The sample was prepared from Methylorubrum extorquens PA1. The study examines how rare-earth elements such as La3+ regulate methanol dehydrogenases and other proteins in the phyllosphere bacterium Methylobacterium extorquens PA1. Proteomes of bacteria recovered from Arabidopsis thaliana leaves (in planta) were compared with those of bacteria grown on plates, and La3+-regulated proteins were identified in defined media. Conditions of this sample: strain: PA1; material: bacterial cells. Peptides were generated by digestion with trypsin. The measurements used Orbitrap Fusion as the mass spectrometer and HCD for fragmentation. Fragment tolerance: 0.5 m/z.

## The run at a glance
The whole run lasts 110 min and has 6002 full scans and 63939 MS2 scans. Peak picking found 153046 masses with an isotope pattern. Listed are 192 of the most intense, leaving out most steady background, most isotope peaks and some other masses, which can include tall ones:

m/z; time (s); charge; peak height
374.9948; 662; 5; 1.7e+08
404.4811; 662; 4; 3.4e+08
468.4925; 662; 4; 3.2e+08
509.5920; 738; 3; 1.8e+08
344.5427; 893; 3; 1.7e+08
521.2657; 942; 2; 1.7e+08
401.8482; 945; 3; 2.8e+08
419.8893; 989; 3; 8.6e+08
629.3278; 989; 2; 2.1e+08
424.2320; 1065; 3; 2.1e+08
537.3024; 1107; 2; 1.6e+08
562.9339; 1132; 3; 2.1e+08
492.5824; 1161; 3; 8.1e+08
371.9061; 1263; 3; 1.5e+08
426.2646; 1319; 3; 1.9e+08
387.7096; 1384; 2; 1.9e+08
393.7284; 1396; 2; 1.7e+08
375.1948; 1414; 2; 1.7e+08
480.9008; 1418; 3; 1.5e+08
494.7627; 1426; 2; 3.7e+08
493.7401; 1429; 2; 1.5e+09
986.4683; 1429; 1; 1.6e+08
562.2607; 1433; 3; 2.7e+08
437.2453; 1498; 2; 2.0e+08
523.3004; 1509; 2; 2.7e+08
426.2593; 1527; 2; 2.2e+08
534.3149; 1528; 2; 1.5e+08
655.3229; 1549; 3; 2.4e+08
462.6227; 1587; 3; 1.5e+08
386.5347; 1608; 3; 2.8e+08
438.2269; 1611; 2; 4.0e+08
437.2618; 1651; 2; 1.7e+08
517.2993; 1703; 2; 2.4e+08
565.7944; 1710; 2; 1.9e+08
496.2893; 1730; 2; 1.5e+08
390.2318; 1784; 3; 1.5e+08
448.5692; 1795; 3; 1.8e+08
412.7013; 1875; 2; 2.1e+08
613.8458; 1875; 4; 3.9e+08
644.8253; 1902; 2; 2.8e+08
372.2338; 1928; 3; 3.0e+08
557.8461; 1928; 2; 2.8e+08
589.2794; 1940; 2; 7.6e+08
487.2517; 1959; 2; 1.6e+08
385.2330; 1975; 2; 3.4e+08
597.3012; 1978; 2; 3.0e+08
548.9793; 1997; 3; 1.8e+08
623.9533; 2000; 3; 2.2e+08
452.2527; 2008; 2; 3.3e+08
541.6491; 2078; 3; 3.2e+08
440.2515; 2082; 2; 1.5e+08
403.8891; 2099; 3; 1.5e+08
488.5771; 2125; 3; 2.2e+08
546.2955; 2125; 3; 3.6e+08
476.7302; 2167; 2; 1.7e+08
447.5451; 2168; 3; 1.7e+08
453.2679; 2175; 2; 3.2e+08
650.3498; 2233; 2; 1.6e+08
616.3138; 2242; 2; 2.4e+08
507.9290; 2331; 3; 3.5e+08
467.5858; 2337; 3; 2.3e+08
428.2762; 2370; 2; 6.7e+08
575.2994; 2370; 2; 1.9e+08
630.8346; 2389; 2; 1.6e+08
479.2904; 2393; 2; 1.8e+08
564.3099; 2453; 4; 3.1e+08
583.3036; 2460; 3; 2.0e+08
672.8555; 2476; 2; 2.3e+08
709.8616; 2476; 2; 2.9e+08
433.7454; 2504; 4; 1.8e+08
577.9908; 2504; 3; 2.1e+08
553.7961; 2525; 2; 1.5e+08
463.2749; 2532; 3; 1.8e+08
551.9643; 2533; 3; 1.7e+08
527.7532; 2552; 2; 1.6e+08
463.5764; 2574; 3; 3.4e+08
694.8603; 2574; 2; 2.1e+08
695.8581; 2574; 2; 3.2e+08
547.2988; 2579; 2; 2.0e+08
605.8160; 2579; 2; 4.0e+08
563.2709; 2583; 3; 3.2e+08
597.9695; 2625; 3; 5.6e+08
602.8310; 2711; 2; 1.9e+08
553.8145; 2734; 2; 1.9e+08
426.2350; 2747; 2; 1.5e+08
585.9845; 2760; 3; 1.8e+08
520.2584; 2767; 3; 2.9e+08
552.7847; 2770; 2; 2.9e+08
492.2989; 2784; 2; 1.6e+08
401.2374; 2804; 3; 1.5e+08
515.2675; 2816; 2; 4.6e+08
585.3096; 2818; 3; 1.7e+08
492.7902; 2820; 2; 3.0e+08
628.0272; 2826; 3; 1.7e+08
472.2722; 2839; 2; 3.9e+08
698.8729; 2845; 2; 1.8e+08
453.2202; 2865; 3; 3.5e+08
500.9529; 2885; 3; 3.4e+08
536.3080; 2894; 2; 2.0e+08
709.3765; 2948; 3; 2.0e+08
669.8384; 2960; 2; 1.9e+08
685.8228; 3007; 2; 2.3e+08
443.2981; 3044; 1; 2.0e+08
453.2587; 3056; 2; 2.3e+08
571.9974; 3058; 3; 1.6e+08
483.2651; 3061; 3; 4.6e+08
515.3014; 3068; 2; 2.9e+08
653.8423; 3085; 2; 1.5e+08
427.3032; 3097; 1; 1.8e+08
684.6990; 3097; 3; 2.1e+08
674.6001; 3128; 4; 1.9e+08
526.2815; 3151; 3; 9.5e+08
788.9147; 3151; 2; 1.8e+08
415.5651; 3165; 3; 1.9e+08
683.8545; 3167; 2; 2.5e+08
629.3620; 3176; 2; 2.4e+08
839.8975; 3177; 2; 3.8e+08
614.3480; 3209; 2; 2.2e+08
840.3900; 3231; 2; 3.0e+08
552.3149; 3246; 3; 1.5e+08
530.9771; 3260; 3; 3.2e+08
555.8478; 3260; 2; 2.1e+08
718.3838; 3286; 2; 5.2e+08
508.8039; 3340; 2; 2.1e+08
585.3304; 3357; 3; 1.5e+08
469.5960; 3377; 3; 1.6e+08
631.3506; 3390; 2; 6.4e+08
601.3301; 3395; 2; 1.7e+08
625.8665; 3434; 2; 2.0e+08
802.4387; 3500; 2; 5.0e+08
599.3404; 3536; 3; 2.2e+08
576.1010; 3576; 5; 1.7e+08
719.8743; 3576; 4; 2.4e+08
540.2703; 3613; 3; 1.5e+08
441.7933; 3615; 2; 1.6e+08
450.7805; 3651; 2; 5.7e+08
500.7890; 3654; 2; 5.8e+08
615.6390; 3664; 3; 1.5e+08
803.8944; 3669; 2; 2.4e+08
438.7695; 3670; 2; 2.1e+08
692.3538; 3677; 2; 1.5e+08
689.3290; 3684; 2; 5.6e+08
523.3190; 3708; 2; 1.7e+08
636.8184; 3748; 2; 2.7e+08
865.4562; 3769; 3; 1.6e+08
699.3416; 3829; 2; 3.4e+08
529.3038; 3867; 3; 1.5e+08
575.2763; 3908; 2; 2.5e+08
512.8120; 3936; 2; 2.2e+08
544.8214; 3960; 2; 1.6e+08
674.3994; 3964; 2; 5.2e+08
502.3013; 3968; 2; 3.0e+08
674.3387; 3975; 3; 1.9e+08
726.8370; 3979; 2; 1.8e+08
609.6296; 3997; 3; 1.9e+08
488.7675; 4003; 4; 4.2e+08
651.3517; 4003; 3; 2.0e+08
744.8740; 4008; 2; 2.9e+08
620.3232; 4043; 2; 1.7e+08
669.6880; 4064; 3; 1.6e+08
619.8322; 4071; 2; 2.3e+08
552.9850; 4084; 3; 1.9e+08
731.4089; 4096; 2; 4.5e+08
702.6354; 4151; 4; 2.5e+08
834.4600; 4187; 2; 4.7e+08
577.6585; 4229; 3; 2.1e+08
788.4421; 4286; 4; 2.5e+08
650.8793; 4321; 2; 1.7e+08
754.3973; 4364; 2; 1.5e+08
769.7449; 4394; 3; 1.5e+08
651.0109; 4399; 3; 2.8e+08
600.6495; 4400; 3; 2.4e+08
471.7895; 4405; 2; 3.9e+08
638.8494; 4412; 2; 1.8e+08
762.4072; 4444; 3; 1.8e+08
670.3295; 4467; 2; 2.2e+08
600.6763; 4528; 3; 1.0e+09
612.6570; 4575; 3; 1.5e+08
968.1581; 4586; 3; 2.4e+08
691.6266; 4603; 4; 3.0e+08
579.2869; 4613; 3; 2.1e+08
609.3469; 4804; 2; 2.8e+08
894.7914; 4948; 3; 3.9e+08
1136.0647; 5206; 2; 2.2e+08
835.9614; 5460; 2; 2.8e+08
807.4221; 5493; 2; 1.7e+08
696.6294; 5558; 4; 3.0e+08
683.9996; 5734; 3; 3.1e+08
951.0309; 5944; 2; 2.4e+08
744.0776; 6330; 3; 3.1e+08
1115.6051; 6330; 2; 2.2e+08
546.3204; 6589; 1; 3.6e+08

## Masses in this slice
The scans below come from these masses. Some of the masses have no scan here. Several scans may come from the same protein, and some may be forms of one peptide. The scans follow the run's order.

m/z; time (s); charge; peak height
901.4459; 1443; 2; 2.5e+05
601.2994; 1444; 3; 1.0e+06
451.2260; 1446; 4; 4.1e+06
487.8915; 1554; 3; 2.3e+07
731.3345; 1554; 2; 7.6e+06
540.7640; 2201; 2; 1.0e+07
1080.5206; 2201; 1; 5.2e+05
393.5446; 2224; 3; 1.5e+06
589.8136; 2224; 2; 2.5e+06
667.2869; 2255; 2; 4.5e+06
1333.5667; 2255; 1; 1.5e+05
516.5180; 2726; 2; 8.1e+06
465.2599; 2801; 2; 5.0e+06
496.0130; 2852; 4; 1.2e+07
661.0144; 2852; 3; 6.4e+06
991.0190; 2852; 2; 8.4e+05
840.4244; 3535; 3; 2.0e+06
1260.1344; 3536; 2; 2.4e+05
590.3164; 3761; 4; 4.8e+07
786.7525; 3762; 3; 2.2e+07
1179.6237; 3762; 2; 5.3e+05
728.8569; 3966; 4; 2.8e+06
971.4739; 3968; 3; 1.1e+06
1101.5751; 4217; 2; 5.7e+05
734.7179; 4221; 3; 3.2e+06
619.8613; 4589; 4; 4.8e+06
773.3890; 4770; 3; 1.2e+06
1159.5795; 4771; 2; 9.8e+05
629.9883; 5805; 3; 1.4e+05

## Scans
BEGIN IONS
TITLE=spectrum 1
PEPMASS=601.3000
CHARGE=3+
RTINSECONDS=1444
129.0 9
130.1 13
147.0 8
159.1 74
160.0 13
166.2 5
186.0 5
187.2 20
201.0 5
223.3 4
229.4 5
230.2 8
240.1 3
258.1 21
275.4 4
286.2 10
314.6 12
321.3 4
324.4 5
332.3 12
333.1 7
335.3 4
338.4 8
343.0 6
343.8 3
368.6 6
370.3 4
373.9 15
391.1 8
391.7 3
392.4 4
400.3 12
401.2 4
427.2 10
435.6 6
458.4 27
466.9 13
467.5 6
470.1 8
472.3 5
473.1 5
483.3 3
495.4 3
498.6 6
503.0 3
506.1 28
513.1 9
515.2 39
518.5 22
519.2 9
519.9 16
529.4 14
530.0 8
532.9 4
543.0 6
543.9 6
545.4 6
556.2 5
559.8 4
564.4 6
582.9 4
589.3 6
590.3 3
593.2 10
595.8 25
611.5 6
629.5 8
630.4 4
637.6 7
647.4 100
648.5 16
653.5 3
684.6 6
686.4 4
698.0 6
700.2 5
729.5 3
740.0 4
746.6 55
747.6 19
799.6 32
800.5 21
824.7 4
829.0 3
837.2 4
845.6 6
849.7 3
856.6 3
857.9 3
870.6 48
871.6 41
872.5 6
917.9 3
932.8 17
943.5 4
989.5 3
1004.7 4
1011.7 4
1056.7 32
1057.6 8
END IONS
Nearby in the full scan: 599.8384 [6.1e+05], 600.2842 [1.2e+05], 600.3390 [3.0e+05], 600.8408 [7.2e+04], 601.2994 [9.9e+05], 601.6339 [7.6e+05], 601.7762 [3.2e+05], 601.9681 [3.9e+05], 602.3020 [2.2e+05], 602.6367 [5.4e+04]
Peak identities: y(2) at 275.4; y(3) at 332.3; y(5) at 518.5; y(6) at 647.4; y(7) at 746.6; y(8) 2+ at 466.9; b(6) 2+ at 314.6; b(7) at 684.6; b(8) at 799.6; b(8) 2+ at 400.3; b(9) at 870.6; b(10) at 1056.7; y(6)-H2O at 629.5; y(7)-NH3 at 729.5; b(10)-H2O 2+ at 519.9; y(7) 2+ or y(10) 3+ at 373.9; prec-H2O 3+ at 595.8; imm. W at 159.1; y(6)-H2O 13C at 630.4; y(6) 13C at 648.5; y(7) 13C at 747.6; b(8) 13C at 800.5; b(10) 13C at 1057.6
Leading candidate: IARGDNGDAWVEADGKK
Est. probability: 99%
Also possible: n/a
From: Chaperone protein DnaK (dnaK, A9W6R7, Methylorubrum extorquens)

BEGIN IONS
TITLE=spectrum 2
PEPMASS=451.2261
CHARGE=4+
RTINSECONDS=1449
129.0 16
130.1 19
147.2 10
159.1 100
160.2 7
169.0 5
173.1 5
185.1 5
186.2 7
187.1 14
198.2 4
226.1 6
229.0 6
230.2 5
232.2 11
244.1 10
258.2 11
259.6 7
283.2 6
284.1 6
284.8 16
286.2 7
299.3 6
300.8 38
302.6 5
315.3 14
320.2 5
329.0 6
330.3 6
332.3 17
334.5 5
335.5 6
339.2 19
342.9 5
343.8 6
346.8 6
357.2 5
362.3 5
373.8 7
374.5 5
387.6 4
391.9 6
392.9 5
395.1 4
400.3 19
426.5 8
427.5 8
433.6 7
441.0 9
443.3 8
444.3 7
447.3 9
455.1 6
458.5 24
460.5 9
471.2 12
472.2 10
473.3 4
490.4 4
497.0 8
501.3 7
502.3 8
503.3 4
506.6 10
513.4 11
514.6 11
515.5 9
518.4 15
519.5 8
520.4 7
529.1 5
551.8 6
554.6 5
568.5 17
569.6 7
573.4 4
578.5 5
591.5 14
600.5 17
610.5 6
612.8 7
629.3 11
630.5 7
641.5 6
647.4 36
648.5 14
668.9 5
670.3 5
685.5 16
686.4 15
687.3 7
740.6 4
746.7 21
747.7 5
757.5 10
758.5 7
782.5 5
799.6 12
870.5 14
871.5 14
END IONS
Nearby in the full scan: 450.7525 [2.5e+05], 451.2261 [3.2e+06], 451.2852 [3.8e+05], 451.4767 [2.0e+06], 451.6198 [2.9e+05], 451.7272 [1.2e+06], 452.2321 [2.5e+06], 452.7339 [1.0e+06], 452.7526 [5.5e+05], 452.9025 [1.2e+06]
The same neutral mass as scan 1, in a different charge state and at about the same time. The peaks in common include that scan's b(8), b(8) 2+, b(9), y(3), y(5), y(6) and y(7).
Peak identities: y(1) at 147.2; y(3) at 332.3; y(4) at 447.3; y(5) at 518.4; y(6) at 647.4; y(7) at 746.7; b(2) at 185.1; b(5) at 513.4; b(8) at 799.6; b(8) 2+ at 400.3; b(9) at 870.5; imm. W at 159.1; y(6) 13C at 648.5; y(7) 13C at 747.7
Leading candidate: IARGDNGDAWVEADGKK
Est. probability: 99%
Also possible: n/a
From: Chaperone protein DnaK (dnaK, A9W6R7, Methylorubrum extorquens)

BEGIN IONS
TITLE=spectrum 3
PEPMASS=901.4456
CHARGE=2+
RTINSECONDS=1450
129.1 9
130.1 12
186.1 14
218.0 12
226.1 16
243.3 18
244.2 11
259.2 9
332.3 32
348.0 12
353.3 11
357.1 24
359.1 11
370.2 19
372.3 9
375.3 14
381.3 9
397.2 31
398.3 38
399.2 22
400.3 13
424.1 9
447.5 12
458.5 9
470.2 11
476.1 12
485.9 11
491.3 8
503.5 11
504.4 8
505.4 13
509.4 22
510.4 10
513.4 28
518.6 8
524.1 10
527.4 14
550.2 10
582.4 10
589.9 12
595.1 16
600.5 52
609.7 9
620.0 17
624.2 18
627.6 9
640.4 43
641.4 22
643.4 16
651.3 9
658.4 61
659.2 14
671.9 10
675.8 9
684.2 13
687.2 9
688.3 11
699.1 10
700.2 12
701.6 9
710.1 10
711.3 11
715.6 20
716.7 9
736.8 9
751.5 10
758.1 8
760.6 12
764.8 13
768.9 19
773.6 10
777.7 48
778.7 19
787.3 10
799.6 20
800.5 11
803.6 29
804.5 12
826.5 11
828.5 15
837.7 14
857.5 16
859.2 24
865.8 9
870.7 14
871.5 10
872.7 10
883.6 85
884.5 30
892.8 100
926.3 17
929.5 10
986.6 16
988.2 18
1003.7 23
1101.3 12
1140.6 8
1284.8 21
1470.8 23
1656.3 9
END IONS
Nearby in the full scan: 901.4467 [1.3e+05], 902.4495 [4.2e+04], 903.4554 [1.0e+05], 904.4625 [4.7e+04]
Same neutral mass as scan 2, in a different charge state and at about the same time. Recurring here: scan 2's b(5), b(8), b(9), y(3), y(4) and y(5).
Peak identities: y(3) at 332.3; y(4) at 447.5; y(5) at 518.6; y(9) at 1003.7; b(4) at 398.3; b(5) at 513.4; b(6) at 627.6; b(8) at 799.6; b(9) at 870.7; b(12) at 1284.8; b(14) at 1470.8; y(1)-H2O at 129.1; b(4)-NH3 at 381.3; prec-H2O 2+ at 892.8; b(8) 13C at 800.5; b(9) 13C at 871.5
Leading candidate: IARGDNGDAWVEADGKK
Est. probability: 99%
Also possible: n/a
From: Chaperone protein DnaK (dnaK, A9W6R7, Methylorubrum extorquens)

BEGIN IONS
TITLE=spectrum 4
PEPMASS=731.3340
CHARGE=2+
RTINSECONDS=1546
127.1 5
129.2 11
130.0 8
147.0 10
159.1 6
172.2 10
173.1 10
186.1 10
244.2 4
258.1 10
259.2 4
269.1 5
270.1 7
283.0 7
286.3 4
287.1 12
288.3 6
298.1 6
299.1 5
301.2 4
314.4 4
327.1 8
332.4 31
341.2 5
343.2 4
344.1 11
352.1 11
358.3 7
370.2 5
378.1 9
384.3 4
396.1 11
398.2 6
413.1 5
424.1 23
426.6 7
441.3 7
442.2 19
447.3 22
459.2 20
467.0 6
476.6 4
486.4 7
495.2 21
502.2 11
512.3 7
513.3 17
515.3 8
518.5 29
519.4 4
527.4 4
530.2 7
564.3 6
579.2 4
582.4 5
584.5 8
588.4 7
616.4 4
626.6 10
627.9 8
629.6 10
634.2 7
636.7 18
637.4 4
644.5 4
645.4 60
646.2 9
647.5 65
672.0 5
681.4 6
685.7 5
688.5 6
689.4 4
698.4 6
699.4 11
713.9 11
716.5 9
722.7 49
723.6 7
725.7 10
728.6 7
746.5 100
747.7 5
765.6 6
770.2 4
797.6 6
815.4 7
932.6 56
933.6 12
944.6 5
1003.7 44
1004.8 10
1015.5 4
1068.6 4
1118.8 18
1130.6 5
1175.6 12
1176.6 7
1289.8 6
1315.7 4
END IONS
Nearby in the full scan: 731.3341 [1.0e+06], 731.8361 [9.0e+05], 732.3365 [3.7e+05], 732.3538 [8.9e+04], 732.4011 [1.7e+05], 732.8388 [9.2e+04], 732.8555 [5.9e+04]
Compared with scan 2, the neutral mass is about 340.22 Da lighter. Shared peaks include that scan's y(3), y(4), y(5), y(6) and y(7). Moved by the same mass: that scan's b(8) to 459.2 (b(5) here), b(9) to 530.2 (b(6) here).
Peak identities: y(3) at 332.4; y(4) at 447.3; y(5) at 518.5; y(6) at 647.5; y(7) at 746.5; y(8) at 932.6; y(9) at 1003.7; y(10) at 1118.8; y(11) at 1175.6; y(12) at 1289.8; y(12) 2+ at 645.4; b(3) at 287.1; b(4) at 344.1; b(5) at 459.2; b(6) at 530.2; b(7) at 716.5; b(8) at 815.4; b(9) at 944.6; b(10) at 1015.5; b(11) at 1130.6; b(13) at 1315.7; y(1)-H2O at 129.2; y(3)-H2O at 314.4; y(7)-H2O at 728.6; b(3)-H2O at 269.1; b(3)-NH3 at 270.1; b(4)-NH3 at 327.1; b(5)-H2O at 441.3; b(5)-NH3 at 442.2; b(6)-H2O at 512.3; b(6)-NH3 at 513.3; b(7)-H2O at 698.4; b(7)-NH3 at 699.4; b(8)-H2O at 797.6; a(6) or y(9) 2+ at 502.2; prec-H2O 2+ at 722.7; imm. W at 159.1; y(5) 13C at 519.4; y(7) 13C at 747.7; y(8) 13C at 933.6; y(9) 13C at 1004.8; y(11) 13C at 1176.6
Leading candidate: GDNGDAWVEADGKK
Est. probability: 99%
Also possible: n/a
From: Chaperone protein DnaK (dnaK, A9W6R7, Methylorubrum extorquens)

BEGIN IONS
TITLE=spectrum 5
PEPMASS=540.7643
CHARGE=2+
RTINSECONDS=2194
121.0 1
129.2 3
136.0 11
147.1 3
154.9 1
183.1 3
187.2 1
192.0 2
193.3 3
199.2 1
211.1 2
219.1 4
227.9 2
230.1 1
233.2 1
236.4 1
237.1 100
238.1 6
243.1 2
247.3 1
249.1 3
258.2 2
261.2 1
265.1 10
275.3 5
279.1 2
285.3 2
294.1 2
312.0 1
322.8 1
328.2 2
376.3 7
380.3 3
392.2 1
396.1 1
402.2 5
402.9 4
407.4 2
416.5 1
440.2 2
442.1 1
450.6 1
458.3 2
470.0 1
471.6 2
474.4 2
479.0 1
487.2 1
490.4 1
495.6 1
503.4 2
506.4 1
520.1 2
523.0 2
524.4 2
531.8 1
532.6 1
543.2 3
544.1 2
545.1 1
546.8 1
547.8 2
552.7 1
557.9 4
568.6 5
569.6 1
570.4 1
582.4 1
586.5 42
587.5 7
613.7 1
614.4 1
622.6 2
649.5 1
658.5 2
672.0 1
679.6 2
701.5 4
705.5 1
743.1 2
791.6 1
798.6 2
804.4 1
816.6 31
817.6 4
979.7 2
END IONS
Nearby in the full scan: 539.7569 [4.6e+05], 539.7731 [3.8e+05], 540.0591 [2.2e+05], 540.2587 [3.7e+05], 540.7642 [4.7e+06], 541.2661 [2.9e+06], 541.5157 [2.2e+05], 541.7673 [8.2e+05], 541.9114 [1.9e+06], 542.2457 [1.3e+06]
Peak identities: y(1) at 147.1; y(2) at 275.3; y(3) at 376.3; y(5) at 586.5; y(6) at 701.5; y(7) at 816.6; y(8) at 979.7; b(2) at 265.1; b(3) at 380.3; y(1)-H2O at 129.2; y(5)-H2O at 568.6; y(7)-H2O at 798.6; a(2) at 237.1; imm. Y at 136.0; y(5)-H2O 13C at 569.6; y(5) 13C at 587.5; y(7) 13C at 817.6
Leading candidate: TYDDPLTQK
Est. probability: 99%
Also possible: n/a
From: Chaperone protein DnaK (dnaK, A9W6R7, Methylorubrum extorquens)

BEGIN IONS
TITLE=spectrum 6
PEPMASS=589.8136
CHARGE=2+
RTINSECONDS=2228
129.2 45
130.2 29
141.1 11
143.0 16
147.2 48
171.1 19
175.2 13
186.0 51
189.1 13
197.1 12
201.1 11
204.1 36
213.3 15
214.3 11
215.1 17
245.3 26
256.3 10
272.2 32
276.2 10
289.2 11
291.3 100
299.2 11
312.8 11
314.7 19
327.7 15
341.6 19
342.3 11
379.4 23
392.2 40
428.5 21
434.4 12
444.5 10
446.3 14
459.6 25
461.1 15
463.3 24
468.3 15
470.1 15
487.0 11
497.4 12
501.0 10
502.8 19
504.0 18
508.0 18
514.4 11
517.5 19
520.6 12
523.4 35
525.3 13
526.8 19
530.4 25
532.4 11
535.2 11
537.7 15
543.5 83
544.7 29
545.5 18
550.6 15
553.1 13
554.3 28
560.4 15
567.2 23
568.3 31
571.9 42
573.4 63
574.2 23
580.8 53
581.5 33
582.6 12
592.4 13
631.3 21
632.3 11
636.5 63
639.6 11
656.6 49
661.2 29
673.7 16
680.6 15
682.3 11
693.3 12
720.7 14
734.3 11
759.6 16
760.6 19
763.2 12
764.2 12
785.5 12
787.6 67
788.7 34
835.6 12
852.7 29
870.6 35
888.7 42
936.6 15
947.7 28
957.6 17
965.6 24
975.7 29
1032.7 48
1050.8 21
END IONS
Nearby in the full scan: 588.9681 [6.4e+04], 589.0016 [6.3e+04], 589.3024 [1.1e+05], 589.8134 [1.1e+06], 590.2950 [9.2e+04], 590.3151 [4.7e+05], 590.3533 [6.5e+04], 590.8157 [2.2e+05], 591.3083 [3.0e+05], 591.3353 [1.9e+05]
Peak identities: y(1) at 147.2; y(2) at 204.1; y(3) at 291.3; y(4) at 392.2; y(5) at 523.4; y(6) at 636.5; y(8) at 852.7; y(9) at 965.6; b(4) at 428.5; b(5) at 543.5; b(6) at 656.6; b(7) at 787.6; b(8) at 888.7; b(9) at 975.7; b(10) at 1032.7; y(1)-H2O at 129.2; b(8)-H2O at 870.6; b(9)-H2O at 957.6; prec-H2O 2+ at 580.8; b(5) 13C at 544.7; b(7) 13C at 788.7
Leading candidate: GRITDLMTSGK
Est. probability: 99%
Also possible: n/a
From: Ferredoxin--NADP reductase (fpr, A0A1S1P015, Methylorubrum extorquens)

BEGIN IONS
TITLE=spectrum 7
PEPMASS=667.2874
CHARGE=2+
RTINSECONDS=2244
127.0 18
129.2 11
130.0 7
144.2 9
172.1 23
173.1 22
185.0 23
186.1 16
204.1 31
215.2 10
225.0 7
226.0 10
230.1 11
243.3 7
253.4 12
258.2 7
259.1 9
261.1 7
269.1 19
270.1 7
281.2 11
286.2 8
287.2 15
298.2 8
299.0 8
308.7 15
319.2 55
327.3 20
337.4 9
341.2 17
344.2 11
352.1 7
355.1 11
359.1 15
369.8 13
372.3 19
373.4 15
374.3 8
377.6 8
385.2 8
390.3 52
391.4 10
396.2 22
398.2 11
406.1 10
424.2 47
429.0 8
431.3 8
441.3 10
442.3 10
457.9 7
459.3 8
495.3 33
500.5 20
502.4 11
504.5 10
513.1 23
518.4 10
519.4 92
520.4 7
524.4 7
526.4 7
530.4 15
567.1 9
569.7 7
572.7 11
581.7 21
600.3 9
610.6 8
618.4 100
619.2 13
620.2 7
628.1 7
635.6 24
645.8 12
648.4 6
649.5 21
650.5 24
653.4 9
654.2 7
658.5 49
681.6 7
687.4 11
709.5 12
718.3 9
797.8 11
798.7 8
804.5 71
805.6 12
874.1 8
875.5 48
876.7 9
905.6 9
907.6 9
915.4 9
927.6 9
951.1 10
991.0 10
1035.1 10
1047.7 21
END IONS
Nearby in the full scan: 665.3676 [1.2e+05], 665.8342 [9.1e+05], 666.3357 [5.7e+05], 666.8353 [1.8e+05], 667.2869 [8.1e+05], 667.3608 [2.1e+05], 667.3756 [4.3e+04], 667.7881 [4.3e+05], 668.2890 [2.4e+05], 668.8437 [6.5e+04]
Relative to scan 4, the neutral mass is about 128.09 Da lighter. The peaks in common include that scan's b(3), b(4), b(5) and b(6). Moved by the same mass: that scan's y(3) to 204.1 (y(2) here), y(4) to 319.2 (y(3) here), y(5) to 390.3 (y(4) here), y(6) to 519.4 (y(5) here), y(7) to 618.4 (y(6) here).
Peak identities: y(2) at 204.1; y(3) at 319.2; y(4) at 390.3; y(5) at 519.4; y(6) at 618.4; y(7) at 804.5; y(8) at 875.5; y(10) at 1047.7; y(10) 2+ at 524.4; b(3) at 287.2; b(4) at 344.2; b(5) at 459.3; b(6) at 530.4; y(1)-H2O at 129.2; y(4)-H2O at 372.3; b(3)-H2O at 269.1; b(4)-NH3 at 327.3; b(5)-H2O at 441.3; b(5)-NH3 at 442.3; a(3) at 259.1; a(5) at 431.3; y(5)-NH3 or a(6) at 502.4; prec-H2O 2+ at 658.5; y(4) 13C at 391.4; y(5) 13C at 520.4; y(7) 13C at 805.6; y(8) 13C at 876.7
Leading candidate: GDNGDAWVEADGK
Est. probability: 99%
Also possible: n/a
From: Chaperone protein DnaK (dnaK, A9W6R7, Methylorubrum extorquens)

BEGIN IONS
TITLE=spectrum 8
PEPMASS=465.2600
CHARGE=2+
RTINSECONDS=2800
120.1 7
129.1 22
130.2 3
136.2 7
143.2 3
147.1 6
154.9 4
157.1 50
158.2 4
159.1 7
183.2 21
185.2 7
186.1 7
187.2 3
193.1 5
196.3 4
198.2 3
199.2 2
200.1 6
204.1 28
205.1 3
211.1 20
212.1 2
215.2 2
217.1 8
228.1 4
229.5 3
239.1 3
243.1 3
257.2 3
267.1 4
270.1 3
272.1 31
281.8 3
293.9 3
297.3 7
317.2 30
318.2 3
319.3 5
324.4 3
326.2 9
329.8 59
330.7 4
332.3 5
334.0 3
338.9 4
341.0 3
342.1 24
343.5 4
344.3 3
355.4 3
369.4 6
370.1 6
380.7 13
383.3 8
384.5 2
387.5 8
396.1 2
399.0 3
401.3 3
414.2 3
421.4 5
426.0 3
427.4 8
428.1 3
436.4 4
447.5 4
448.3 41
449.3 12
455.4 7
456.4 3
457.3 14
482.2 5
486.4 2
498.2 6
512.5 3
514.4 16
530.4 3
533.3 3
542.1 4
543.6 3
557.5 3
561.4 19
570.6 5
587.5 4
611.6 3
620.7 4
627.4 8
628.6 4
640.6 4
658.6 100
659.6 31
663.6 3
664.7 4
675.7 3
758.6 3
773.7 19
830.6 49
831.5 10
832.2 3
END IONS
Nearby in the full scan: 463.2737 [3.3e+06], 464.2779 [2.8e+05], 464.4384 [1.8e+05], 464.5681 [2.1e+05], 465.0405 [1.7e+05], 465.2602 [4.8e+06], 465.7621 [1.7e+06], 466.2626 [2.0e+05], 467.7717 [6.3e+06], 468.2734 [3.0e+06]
Peak identities: y(1) at 147.1; y(2) at 204.1; y(3) at 317.2; y(4) at 448.3; y(5) at 561.4; y(6) at 658.6; y(6) 2+ at 329.8; y(7) at 773.7; y(8) at 830.6; b(2) at 157.1; b(3) at 272.1; b(5) at 482.2; a(2) or y(1)-H2O at 129.1; y(4) 13C at 449.3; y(6) 13C at 659.6; y(8) 13C at 831.5
Leading candidate: VGDPIMIGK
Est. probability: 99%
Also possible: n/a
From: Ferredoxin--NADP reductase (fpr, A0A1S1P015, Methylorubrum extorquens)

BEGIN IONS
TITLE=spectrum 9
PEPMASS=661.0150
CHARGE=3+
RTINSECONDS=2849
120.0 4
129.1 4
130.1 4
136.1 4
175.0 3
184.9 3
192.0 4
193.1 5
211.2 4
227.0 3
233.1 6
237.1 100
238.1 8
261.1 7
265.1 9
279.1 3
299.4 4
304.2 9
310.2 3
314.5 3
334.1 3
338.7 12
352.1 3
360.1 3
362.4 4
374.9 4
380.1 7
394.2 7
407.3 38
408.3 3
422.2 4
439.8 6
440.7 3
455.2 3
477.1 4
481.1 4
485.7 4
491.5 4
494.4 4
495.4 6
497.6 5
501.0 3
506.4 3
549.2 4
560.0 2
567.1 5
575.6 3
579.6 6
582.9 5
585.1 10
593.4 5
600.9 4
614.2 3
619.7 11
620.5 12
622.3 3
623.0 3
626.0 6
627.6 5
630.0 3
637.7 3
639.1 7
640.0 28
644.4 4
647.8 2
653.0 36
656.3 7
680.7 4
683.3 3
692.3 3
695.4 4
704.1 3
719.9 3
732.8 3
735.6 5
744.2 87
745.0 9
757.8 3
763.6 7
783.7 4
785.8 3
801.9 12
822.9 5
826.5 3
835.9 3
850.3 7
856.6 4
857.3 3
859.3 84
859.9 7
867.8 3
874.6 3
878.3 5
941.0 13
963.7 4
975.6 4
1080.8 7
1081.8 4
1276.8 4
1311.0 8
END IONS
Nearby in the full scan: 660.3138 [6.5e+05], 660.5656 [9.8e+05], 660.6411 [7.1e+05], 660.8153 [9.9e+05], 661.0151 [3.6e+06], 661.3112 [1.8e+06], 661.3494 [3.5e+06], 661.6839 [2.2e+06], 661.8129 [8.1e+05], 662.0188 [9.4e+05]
Against scan 5, the neutral mass is about 900.51 Da heavier. The peaks in common include that scan's b(2) and b(3). Shifted by that mass: that scan's y(3) to 1276.8 (y(11) here).
Peak identities: y(3) at 407.3; y(4) at 506.4; y(5) at 619.7; y(6) 2+ at 338.7; y(11) at 1276.8; y(13) 2+ at 744.2; y(14) 2+ at 801.9; y(15) 2+ at 859.3; y(16) 2+ at 941.0; b(2) at 265.1; b(3) at 380.1; b(11) 2+ at 653.0; a(2) at 237.1; imm. Y at 136.1; y(3) 13C at 408.3
Leading candidate: TYDDPLTQKDKGLVPYK
Est. probability: 99%
Also possible: n/a
From: Chaperone protein DnaK (dnaK, A9W6R7, Methylorubrum extorquens)

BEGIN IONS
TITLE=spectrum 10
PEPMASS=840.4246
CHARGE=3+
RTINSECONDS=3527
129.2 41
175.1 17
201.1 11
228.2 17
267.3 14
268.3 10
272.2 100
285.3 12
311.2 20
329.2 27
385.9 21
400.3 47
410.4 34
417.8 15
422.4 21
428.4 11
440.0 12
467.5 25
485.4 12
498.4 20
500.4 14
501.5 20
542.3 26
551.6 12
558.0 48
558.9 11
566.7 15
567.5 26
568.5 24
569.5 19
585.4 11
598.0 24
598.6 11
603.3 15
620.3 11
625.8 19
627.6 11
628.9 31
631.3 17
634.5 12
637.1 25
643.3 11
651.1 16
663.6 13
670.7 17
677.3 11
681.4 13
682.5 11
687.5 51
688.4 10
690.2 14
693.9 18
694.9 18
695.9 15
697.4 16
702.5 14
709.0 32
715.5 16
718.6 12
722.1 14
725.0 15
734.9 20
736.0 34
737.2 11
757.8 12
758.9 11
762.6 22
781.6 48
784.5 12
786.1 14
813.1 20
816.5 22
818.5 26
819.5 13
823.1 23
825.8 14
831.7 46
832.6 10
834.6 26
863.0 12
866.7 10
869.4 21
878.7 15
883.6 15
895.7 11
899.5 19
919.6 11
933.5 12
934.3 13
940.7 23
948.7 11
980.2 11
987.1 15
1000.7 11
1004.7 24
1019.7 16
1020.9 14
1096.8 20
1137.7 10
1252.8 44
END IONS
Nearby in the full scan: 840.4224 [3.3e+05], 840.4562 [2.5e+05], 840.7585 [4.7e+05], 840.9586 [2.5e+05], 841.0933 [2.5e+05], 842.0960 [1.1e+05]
Peak identities: y(1) at 175.1; y(2) at 272.2; y(3) at 400.3; y(4) at 501.5; y(6) at 687.5; y(8) at 933.5; y(9) at 1004.7; b(3) at 285.3; b(5) 2+ at 228.2; b(12) 2+ at 585.4; b(13) 2+ at 628.9; b(14) 2+ at 709.0; y(7)-H2O at 816.5; b(3)-H2O at 267.3; y(6) 13C at 688.4
Leading candidate: GKVIGIDLGTTNSC[+57.0215]VAVM[+15.9949]EGTQPR
Est. probability: 98%
Also possible: n/a
From: Chaperone protein DnaK (dnaK, A9W6R7, Methylorubrum extorquens)

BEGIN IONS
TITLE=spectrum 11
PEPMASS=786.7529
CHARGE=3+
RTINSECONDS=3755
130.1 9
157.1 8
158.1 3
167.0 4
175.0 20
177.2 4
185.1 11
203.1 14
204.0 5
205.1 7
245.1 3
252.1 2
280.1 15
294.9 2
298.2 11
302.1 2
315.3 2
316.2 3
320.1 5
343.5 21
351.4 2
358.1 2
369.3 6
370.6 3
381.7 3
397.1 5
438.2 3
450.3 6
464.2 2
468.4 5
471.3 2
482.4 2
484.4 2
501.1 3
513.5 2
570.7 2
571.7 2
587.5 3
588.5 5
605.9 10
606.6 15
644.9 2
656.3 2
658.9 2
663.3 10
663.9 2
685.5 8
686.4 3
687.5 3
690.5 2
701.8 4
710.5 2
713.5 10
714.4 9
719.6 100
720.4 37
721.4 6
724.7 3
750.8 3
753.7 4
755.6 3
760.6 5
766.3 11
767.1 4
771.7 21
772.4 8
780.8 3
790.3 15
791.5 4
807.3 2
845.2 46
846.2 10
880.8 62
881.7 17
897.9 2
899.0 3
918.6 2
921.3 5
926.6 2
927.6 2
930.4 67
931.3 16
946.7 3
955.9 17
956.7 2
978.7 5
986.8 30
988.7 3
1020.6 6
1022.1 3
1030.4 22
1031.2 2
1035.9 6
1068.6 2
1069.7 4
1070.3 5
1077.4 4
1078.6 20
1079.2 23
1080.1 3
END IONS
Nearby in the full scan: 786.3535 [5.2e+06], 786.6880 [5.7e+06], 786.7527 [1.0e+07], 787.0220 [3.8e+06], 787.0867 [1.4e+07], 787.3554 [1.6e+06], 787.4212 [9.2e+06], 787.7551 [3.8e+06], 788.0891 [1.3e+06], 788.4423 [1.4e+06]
Peak identities: y(1) at 175.0; y(4) at 471.3; y(6) at 656.3; y(7) at 755.6; y(11) 2+ at 605.9; y(12) 2+ at 663.3; y(14) 2+ at 771.7; y(15) 2+ at 845.2; y(17) 2+ at 930.4; y(18) 2+ at 986.8; y(19) 2+ at 1030.4; y(20) 2+ at 1078.6; y(20) 3+ at 719.6; b(2) at 203.1; b(9) at 918.6; y(1)-H2O at 157.1; b(2)-H2O at 185.1; y(16) 2+ or b(17) 2+ at 880.8
Leading candidate: TTPSIVAFTDDGERLVGQPAKR
Est. probability: 99%
Also possible: n/a
From: Chaperone protein DnaK (dnaK, A9W6R7, Methylorubrum extorquens)

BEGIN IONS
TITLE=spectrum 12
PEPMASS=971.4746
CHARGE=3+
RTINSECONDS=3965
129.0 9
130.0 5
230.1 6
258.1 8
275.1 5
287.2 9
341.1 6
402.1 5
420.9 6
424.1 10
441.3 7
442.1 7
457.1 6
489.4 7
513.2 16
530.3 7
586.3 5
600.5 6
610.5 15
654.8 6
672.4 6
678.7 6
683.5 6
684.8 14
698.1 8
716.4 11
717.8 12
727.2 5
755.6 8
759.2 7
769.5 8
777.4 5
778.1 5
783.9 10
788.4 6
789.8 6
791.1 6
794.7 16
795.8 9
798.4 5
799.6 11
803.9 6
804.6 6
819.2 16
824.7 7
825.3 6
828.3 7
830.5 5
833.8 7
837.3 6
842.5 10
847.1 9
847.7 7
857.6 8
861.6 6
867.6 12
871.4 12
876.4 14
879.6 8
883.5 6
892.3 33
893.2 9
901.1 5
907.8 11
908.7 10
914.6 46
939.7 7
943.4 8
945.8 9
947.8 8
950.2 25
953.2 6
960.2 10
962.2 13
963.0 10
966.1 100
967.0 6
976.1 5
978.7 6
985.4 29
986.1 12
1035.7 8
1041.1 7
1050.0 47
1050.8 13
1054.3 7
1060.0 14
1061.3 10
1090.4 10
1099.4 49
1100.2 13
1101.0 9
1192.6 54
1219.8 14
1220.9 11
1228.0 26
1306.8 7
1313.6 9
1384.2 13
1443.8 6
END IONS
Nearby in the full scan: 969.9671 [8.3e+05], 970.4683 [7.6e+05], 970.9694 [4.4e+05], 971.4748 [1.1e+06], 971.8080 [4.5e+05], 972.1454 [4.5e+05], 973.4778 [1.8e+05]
Compared with scan 4, the neutral mass is about 1450.75 Da heavier. Recurring here: scan 4's b(3), b(6) and b(7).
Peak identities: y(2) at 275.1; y(4) at 489.4; y(9) at 1035.7; y(11) at 1219.8; y(11) 2+ at 610.5; y(12) at 1306.8; y(14) 2+ at 799.6; y(16) 2+ at 892.3; y(18) 2+ at 985.4; y(19) 2+ at 1050.0; y(20) 2+ at 1099.4; y(21) 2+ at 1192.6; y(22) 2+ at 1228.0; y(24) 2+ at 1313.6; y(24) 3+ at 876.4; y(25) 3+ at 914.6; b(3) at 287.2; b(6) at 530.3; b(7) at 716.4; b(14) at 1443.8; b(15) 2+ at 803.9; b(18) 2+ at 939.7; b(20) 2+ at 1060.0; b(24) 3+ at 842.5; y(1)-H2O at 129.0; y(2)-NH3 at 258.1; y(7)-NH3 at 777.4; b(5)-NH3 at 442.1; b(6)-NH3 at 513.2; b(8)-NH3 at 798.4; y(11) 13C at 1220.9
Leading candidate: GDNGDAWVEADGKKYSPSQISAFTLQK
Est. probability: 99%
Also possible: n/a
From: Chaperone protein DnaK (dnaK, A9W6R7, Methylorubrum extorquens)

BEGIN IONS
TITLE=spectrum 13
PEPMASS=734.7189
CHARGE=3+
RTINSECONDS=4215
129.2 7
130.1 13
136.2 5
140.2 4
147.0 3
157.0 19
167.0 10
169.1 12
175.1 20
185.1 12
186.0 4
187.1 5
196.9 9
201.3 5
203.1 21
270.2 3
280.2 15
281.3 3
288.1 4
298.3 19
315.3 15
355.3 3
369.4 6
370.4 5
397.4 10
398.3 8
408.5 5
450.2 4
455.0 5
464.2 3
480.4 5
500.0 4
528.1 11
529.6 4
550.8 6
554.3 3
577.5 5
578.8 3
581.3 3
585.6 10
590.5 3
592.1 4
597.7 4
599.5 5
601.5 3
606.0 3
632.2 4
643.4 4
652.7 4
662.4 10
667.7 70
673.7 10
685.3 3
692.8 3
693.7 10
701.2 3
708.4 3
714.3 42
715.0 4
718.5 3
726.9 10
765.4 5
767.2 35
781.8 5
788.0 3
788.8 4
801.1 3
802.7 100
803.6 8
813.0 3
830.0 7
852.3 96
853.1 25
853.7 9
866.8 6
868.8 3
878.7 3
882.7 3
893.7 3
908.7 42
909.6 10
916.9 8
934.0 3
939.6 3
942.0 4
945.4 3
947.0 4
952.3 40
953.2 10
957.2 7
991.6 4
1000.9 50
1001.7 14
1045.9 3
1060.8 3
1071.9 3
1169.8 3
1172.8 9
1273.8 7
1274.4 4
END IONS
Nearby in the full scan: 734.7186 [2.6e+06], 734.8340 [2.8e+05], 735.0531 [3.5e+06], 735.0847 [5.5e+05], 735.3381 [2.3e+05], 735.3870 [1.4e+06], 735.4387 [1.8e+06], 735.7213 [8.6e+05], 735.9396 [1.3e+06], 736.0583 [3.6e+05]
Relative to scan 11, the neutral mass is about 156.10 Da lighter. Shared peaks include that scan's b(2). Moved by the same mass, divided by the ion's charge: scan 11's y(4) to 315.3 (y(3) here), y(11) 2+ to 528.1 (y(10) 2+ here), y(12) 2+ to 585.6 (y(11) 2+ here), y(14) 2+ to 693.7 (y(13) 2+ here), y(15) 2+ to 767.2 (y(14) 2+ here).
Peak identities: y(1) at 147.0; y(3) at 315.3; y(10) 2+ at 528.1; y(11) 2+ at 585.6; y(13) 2+ at 693.7; y(14) 2+ at 767.2; y(17) 2+ at 908.7; y(18) 2+ at 952.3; y(19) 2+ at 1000.9; b(2) at 203.1; y(1)-NH3 at 130.1; y(3)-NH3 at 298.3; b(2)-H2O at 185.1; a(2) at 175.1; b(13) 2+ or y(19) 3+ at 667.7; y(15) 2+ or b(15) 2+ at 802.7; y(16) 2+ or b(16) 2+ at 852.3
Leading candidate: TTPSIVAFTDDGERLVGQPAK
Est. probability: 99%
Also possible: n/a
From: Chaperone protein DnaK (dnaK, A9W6R7, Methylorubrum extorquens)

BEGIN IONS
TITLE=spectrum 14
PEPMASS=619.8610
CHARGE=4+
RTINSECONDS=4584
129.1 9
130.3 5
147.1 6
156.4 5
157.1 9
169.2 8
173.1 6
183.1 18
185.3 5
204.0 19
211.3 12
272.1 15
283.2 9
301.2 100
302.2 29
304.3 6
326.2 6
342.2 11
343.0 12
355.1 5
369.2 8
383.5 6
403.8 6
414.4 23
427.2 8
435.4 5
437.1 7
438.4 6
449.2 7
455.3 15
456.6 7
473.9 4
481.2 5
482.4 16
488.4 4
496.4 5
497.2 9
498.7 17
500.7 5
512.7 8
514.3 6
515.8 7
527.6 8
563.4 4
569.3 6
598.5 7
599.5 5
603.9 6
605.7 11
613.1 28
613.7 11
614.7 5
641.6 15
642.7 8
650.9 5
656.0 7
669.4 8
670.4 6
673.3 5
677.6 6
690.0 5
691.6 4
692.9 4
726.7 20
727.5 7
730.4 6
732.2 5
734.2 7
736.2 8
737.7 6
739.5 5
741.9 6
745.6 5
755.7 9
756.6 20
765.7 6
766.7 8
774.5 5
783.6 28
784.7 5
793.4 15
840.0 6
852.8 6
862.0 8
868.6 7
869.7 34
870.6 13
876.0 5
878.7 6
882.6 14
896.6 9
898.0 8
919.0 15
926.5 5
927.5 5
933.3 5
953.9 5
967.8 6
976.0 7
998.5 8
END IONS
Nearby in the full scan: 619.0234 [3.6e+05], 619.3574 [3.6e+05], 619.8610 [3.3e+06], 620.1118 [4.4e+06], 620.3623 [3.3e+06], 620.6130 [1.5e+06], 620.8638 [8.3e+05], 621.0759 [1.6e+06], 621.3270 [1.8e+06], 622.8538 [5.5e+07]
Against scan 8, this peptide measures about 1546.91 Da heavier. The peaks in common include that scan's b(2), b(3), b(5) and y(1).
Peak identities: y(1) at 147.1; y(3) at 301.2; y(4) at 414.4; y(5) at 527.6; y(6) at 641.6; y(7) at 756.6; y(8) at 869.7; y(19) 2+ at 998.5; y(23) 3+ at 793.4; b(2) at 157.1; b(3) at 272.1; b(4) at 369.2; b(5) at 482.4; b(18) 2+ at 919.0; b(8) or y(15) 2+ at 783.6; y(8) 13C at 870.6
Leading candidate: VGDPIMIGKKPTGTLVLDNLLPGK
Est. probability: 99%
Also possible: n/a
From: Ferredoxin--NADP reductase (fpr, A0A1S1P015, Methylorubrum extorquens)

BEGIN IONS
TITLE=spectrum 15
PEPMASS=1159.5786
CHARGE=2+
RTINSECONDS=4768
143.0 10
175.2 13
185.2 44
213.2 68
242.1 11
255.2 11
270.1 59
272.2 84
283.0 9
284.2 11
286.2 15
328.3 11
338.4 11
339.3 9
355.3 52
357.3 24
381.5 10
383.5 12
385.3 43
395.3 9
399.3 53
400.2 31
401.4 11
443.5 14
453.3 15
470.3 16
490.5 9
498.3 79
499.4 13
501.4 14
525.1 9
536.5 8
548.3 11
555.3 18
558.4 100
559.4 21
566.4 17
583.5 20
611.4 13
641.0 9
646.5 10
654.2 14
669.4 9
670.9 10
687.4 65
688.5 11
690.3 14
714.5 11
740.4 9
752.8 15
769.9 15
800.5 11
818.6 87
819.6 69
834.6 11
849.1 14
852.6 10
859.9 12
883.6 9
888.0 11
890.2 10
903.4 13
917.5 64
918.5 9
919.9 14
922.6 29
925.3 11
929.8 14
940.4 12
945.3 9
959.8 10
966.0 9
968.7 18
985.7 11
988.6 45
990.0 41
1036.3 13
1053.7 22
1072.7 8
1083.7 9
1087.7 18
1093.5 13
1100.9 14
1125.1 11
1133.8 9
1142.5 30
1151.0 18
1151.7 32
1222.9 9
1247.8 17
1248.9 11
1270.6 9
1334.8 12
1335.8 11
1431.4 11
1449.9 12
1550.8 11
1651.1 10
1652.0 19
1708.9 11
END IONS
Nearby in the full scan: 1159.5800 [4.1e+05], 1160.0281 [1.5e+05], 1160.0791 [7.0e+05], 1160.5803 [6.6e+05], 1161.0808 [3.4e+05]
Relative to scan 10, the neutral mass is about 201.11 Da lighter. The peaks in common include that scan's y(1), y(2), y(4) and y(6).
Peak identities: y(1) at 175.2; y(2) at 272.2; y(4) at 501.4; y(5) at 558.4; y(6) at 687.4; y(7) at 818.6; y(8) at 917.5; y(9) at 988.6; y(10) at 1087.7; y(11) at 1247.8; y(12) at 1334.8; y(18) 2+ at 968.7; b(2) at 213.2; b(3) at 270.1; b(4) at 383.5; b(5) at 498.3; b(6) at 611.4; y(2)-NH3 at 255.2; y(6)-H2O at 669.4; y(7)-H2O at 800.5; b(9)-H2O at 852.6; a(2) at 185.2; a(3) at 242.1; a(4) at 355.3; a(5) at 470.3; a(6) at 583.5; y(20) 2+ or b(11)-H2O at 1053.7; prec-H2O 2+ at 1151.0; b(5) 13C at 499.4; y(5) 13C at 559.4; y(6) 13C at 688.5; y(8) 13C at 918.5; y(11) 13C at 1248.9; y(12) 13C at 1335.8
Leading candidate: VIGIDLGTTNSC[+57.0215]VAVMEGTQPR
Est. probability: 99%
Also possible: n/a
From: Chaperone protein DnaK (dnaK, A9W6R7, Methylorubrum extorquens)

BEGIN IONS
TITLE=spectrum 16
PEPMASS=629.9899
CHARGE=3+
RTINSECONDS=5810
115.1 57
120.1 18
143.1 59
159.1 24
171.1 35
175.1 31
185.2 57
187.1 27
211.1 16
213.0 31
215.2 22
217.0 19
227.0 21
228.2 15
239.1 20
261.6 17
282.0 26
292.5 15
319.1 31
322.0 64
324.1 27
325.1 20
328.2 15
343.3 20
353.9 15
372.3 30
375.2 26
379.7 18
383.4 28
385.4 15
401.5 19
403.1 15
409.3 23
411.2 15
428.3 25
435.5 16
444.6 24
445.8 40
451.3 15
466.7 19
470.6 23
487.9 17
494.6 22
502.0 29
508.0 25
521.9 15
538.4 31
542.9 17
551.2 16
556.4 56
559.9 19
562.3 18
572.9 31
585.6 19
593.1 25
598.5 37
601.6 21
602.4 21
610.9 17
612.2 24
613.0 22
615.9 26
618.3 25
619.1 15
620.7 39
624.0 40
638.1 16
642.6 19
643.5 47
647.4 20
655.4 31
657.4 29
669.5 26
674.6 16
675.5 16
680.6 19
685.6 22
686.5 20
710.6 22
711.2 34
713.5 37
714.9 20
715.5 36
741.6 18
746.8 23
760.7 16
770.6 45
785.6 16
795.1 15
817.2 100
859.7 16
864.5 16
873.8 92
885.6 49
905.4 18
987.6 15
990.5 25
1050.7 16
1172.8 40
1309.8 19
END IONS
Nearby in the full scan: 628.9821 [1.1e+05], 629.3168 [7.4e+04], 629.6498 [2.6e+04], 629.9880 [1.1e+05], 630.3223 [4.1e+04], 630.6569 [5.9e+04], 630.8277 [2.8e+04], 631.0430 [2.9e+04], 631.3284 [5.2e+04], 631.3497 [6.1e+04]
Peak identities: y(1) at 175.1; y(3) at 409.3; y(4) at 556.4; y(5) at 669.5; y(6) at 770.6; y(7) at 885.6; y(9) at 1172.8; y(10) at 1309.8; y(10) 2+ at 655.4; y(13) 2+ at 817.2; y(14) 2+ at 873.8; b(1) at 143.1; b(3) at 343.3; b(9) 2+ at 559.9; b(10)-H2O 2+ at 601.6; a(1) at 115.1; imm. F at 120.1; imm. W at 159.1
Leading candidate: [+43.0058]-VLSVHHWTDTLFSFR
Est. probability: 90%
Also possible: n/a
From: Ferredoxin--NADP reductase (fpr, A0A1S1P015, Methylorubrum extorquens)

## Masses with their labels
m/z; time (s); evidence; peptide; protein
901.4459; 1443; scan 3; IARGDNGDAWVEADGKK; dnaK
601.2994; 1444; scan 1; IARGDNGDAWVEADGKK; dnaK
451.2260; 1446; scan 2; IARGDNGDAWVEADGKK; dnaK
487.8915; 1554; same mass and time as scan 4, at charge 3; GDNGDAWVEADGKK; dnaK
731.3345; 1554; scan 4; GDNGDAWVEADGKK; dnaK
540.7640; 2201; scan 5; TYDDPLTQK; dnaK
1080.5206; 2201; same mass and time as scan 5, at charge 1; TYDDPLTQK; dnaK
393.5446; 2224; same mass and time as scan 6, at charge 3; GRITDLMTSGK; fpr
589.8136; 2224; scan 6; GRITDLMTSGK; fpr
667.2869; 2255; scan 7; GDNGDAWVEADGK; dnaK
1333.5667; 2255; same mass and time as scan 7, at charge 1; GDNGDAWVEADGK; dnaK
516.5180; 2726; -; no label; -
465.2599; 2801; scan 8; VGDPIMIGK; fpr
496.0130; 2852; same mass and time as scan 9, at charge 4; TYDDPLTQKDKGLVPYK; dnaK
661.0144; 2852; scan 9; TYDDPLTQKDKGLVPYK; dnaK
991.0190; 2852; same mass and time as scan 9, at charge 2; TYDDPLTQKDKGLVPYK; dnaK
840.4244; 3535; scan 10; GKVIGIDLGTTNSC[+57.0215]VAVM[+15.9949]EGTQPR; dnaK
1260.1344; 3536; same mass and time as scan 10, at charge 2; GKVIGIDLGTTNSC[+57.0215]VAVM[+15.9949]EGTQPR; dnaK
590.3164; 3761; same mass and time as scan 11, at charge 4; TTPSIVAFTDDGERLVGQPAKR; dnaK
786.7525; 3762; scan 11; TTPSIVAFTDDGERLVGQPAKR; dnaK
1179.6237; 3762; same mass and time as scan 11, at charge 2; TTPSIVAFTDDGERLVGQPAKR; dnaK
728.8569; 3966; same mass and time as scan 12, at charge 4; GDNGDAWVEADGKKYSPSQISAFTLQK; dnaK
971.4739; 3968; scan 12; GDNGDAWVEADGKKYSPSQISAFTLQK; dnaK
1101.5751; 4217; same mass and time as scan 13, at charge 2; TTPSIVAFTDDGERLVGQPAK; dnaK
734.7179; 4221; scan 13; TTPSIVAFTDDGERLVGQPAK; dnaK
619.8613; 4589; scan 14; VGDPIMIGKKPTGTLVLDNLLPGK; fpr
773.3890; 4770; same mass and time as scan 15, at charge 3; VIGIDLGTTNSC[+57.0215]VAVMEGTQPR; dnaK
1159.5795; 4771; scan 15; VIGIDLGTTNSC[+57.0215]VAVMEGTQPR; dnaK
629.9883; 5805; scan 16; [+43.0058]-VLSVHHWTDTLFSFR; fpr

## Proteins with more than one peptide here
- Scans 1, 2, 3, 4, 5, 7, 9, 10, 11, 12, 13 and 15: 10 peptides of Chaperone protein DnaK (dnaK, A9W6R7, Methylorubrum extorquens). These scans cover residues 2-25, 35-56 and 76-122 of its 639 residues.
- Scans 6, 8, 14 and 16: 4 peptides of Ferredoxin--NADP reductase (fpr, A0A1S1P015, Methylorubrum extorquens). These scans cover residues 9-23, 85-108 and 189-199 of its 257 residues.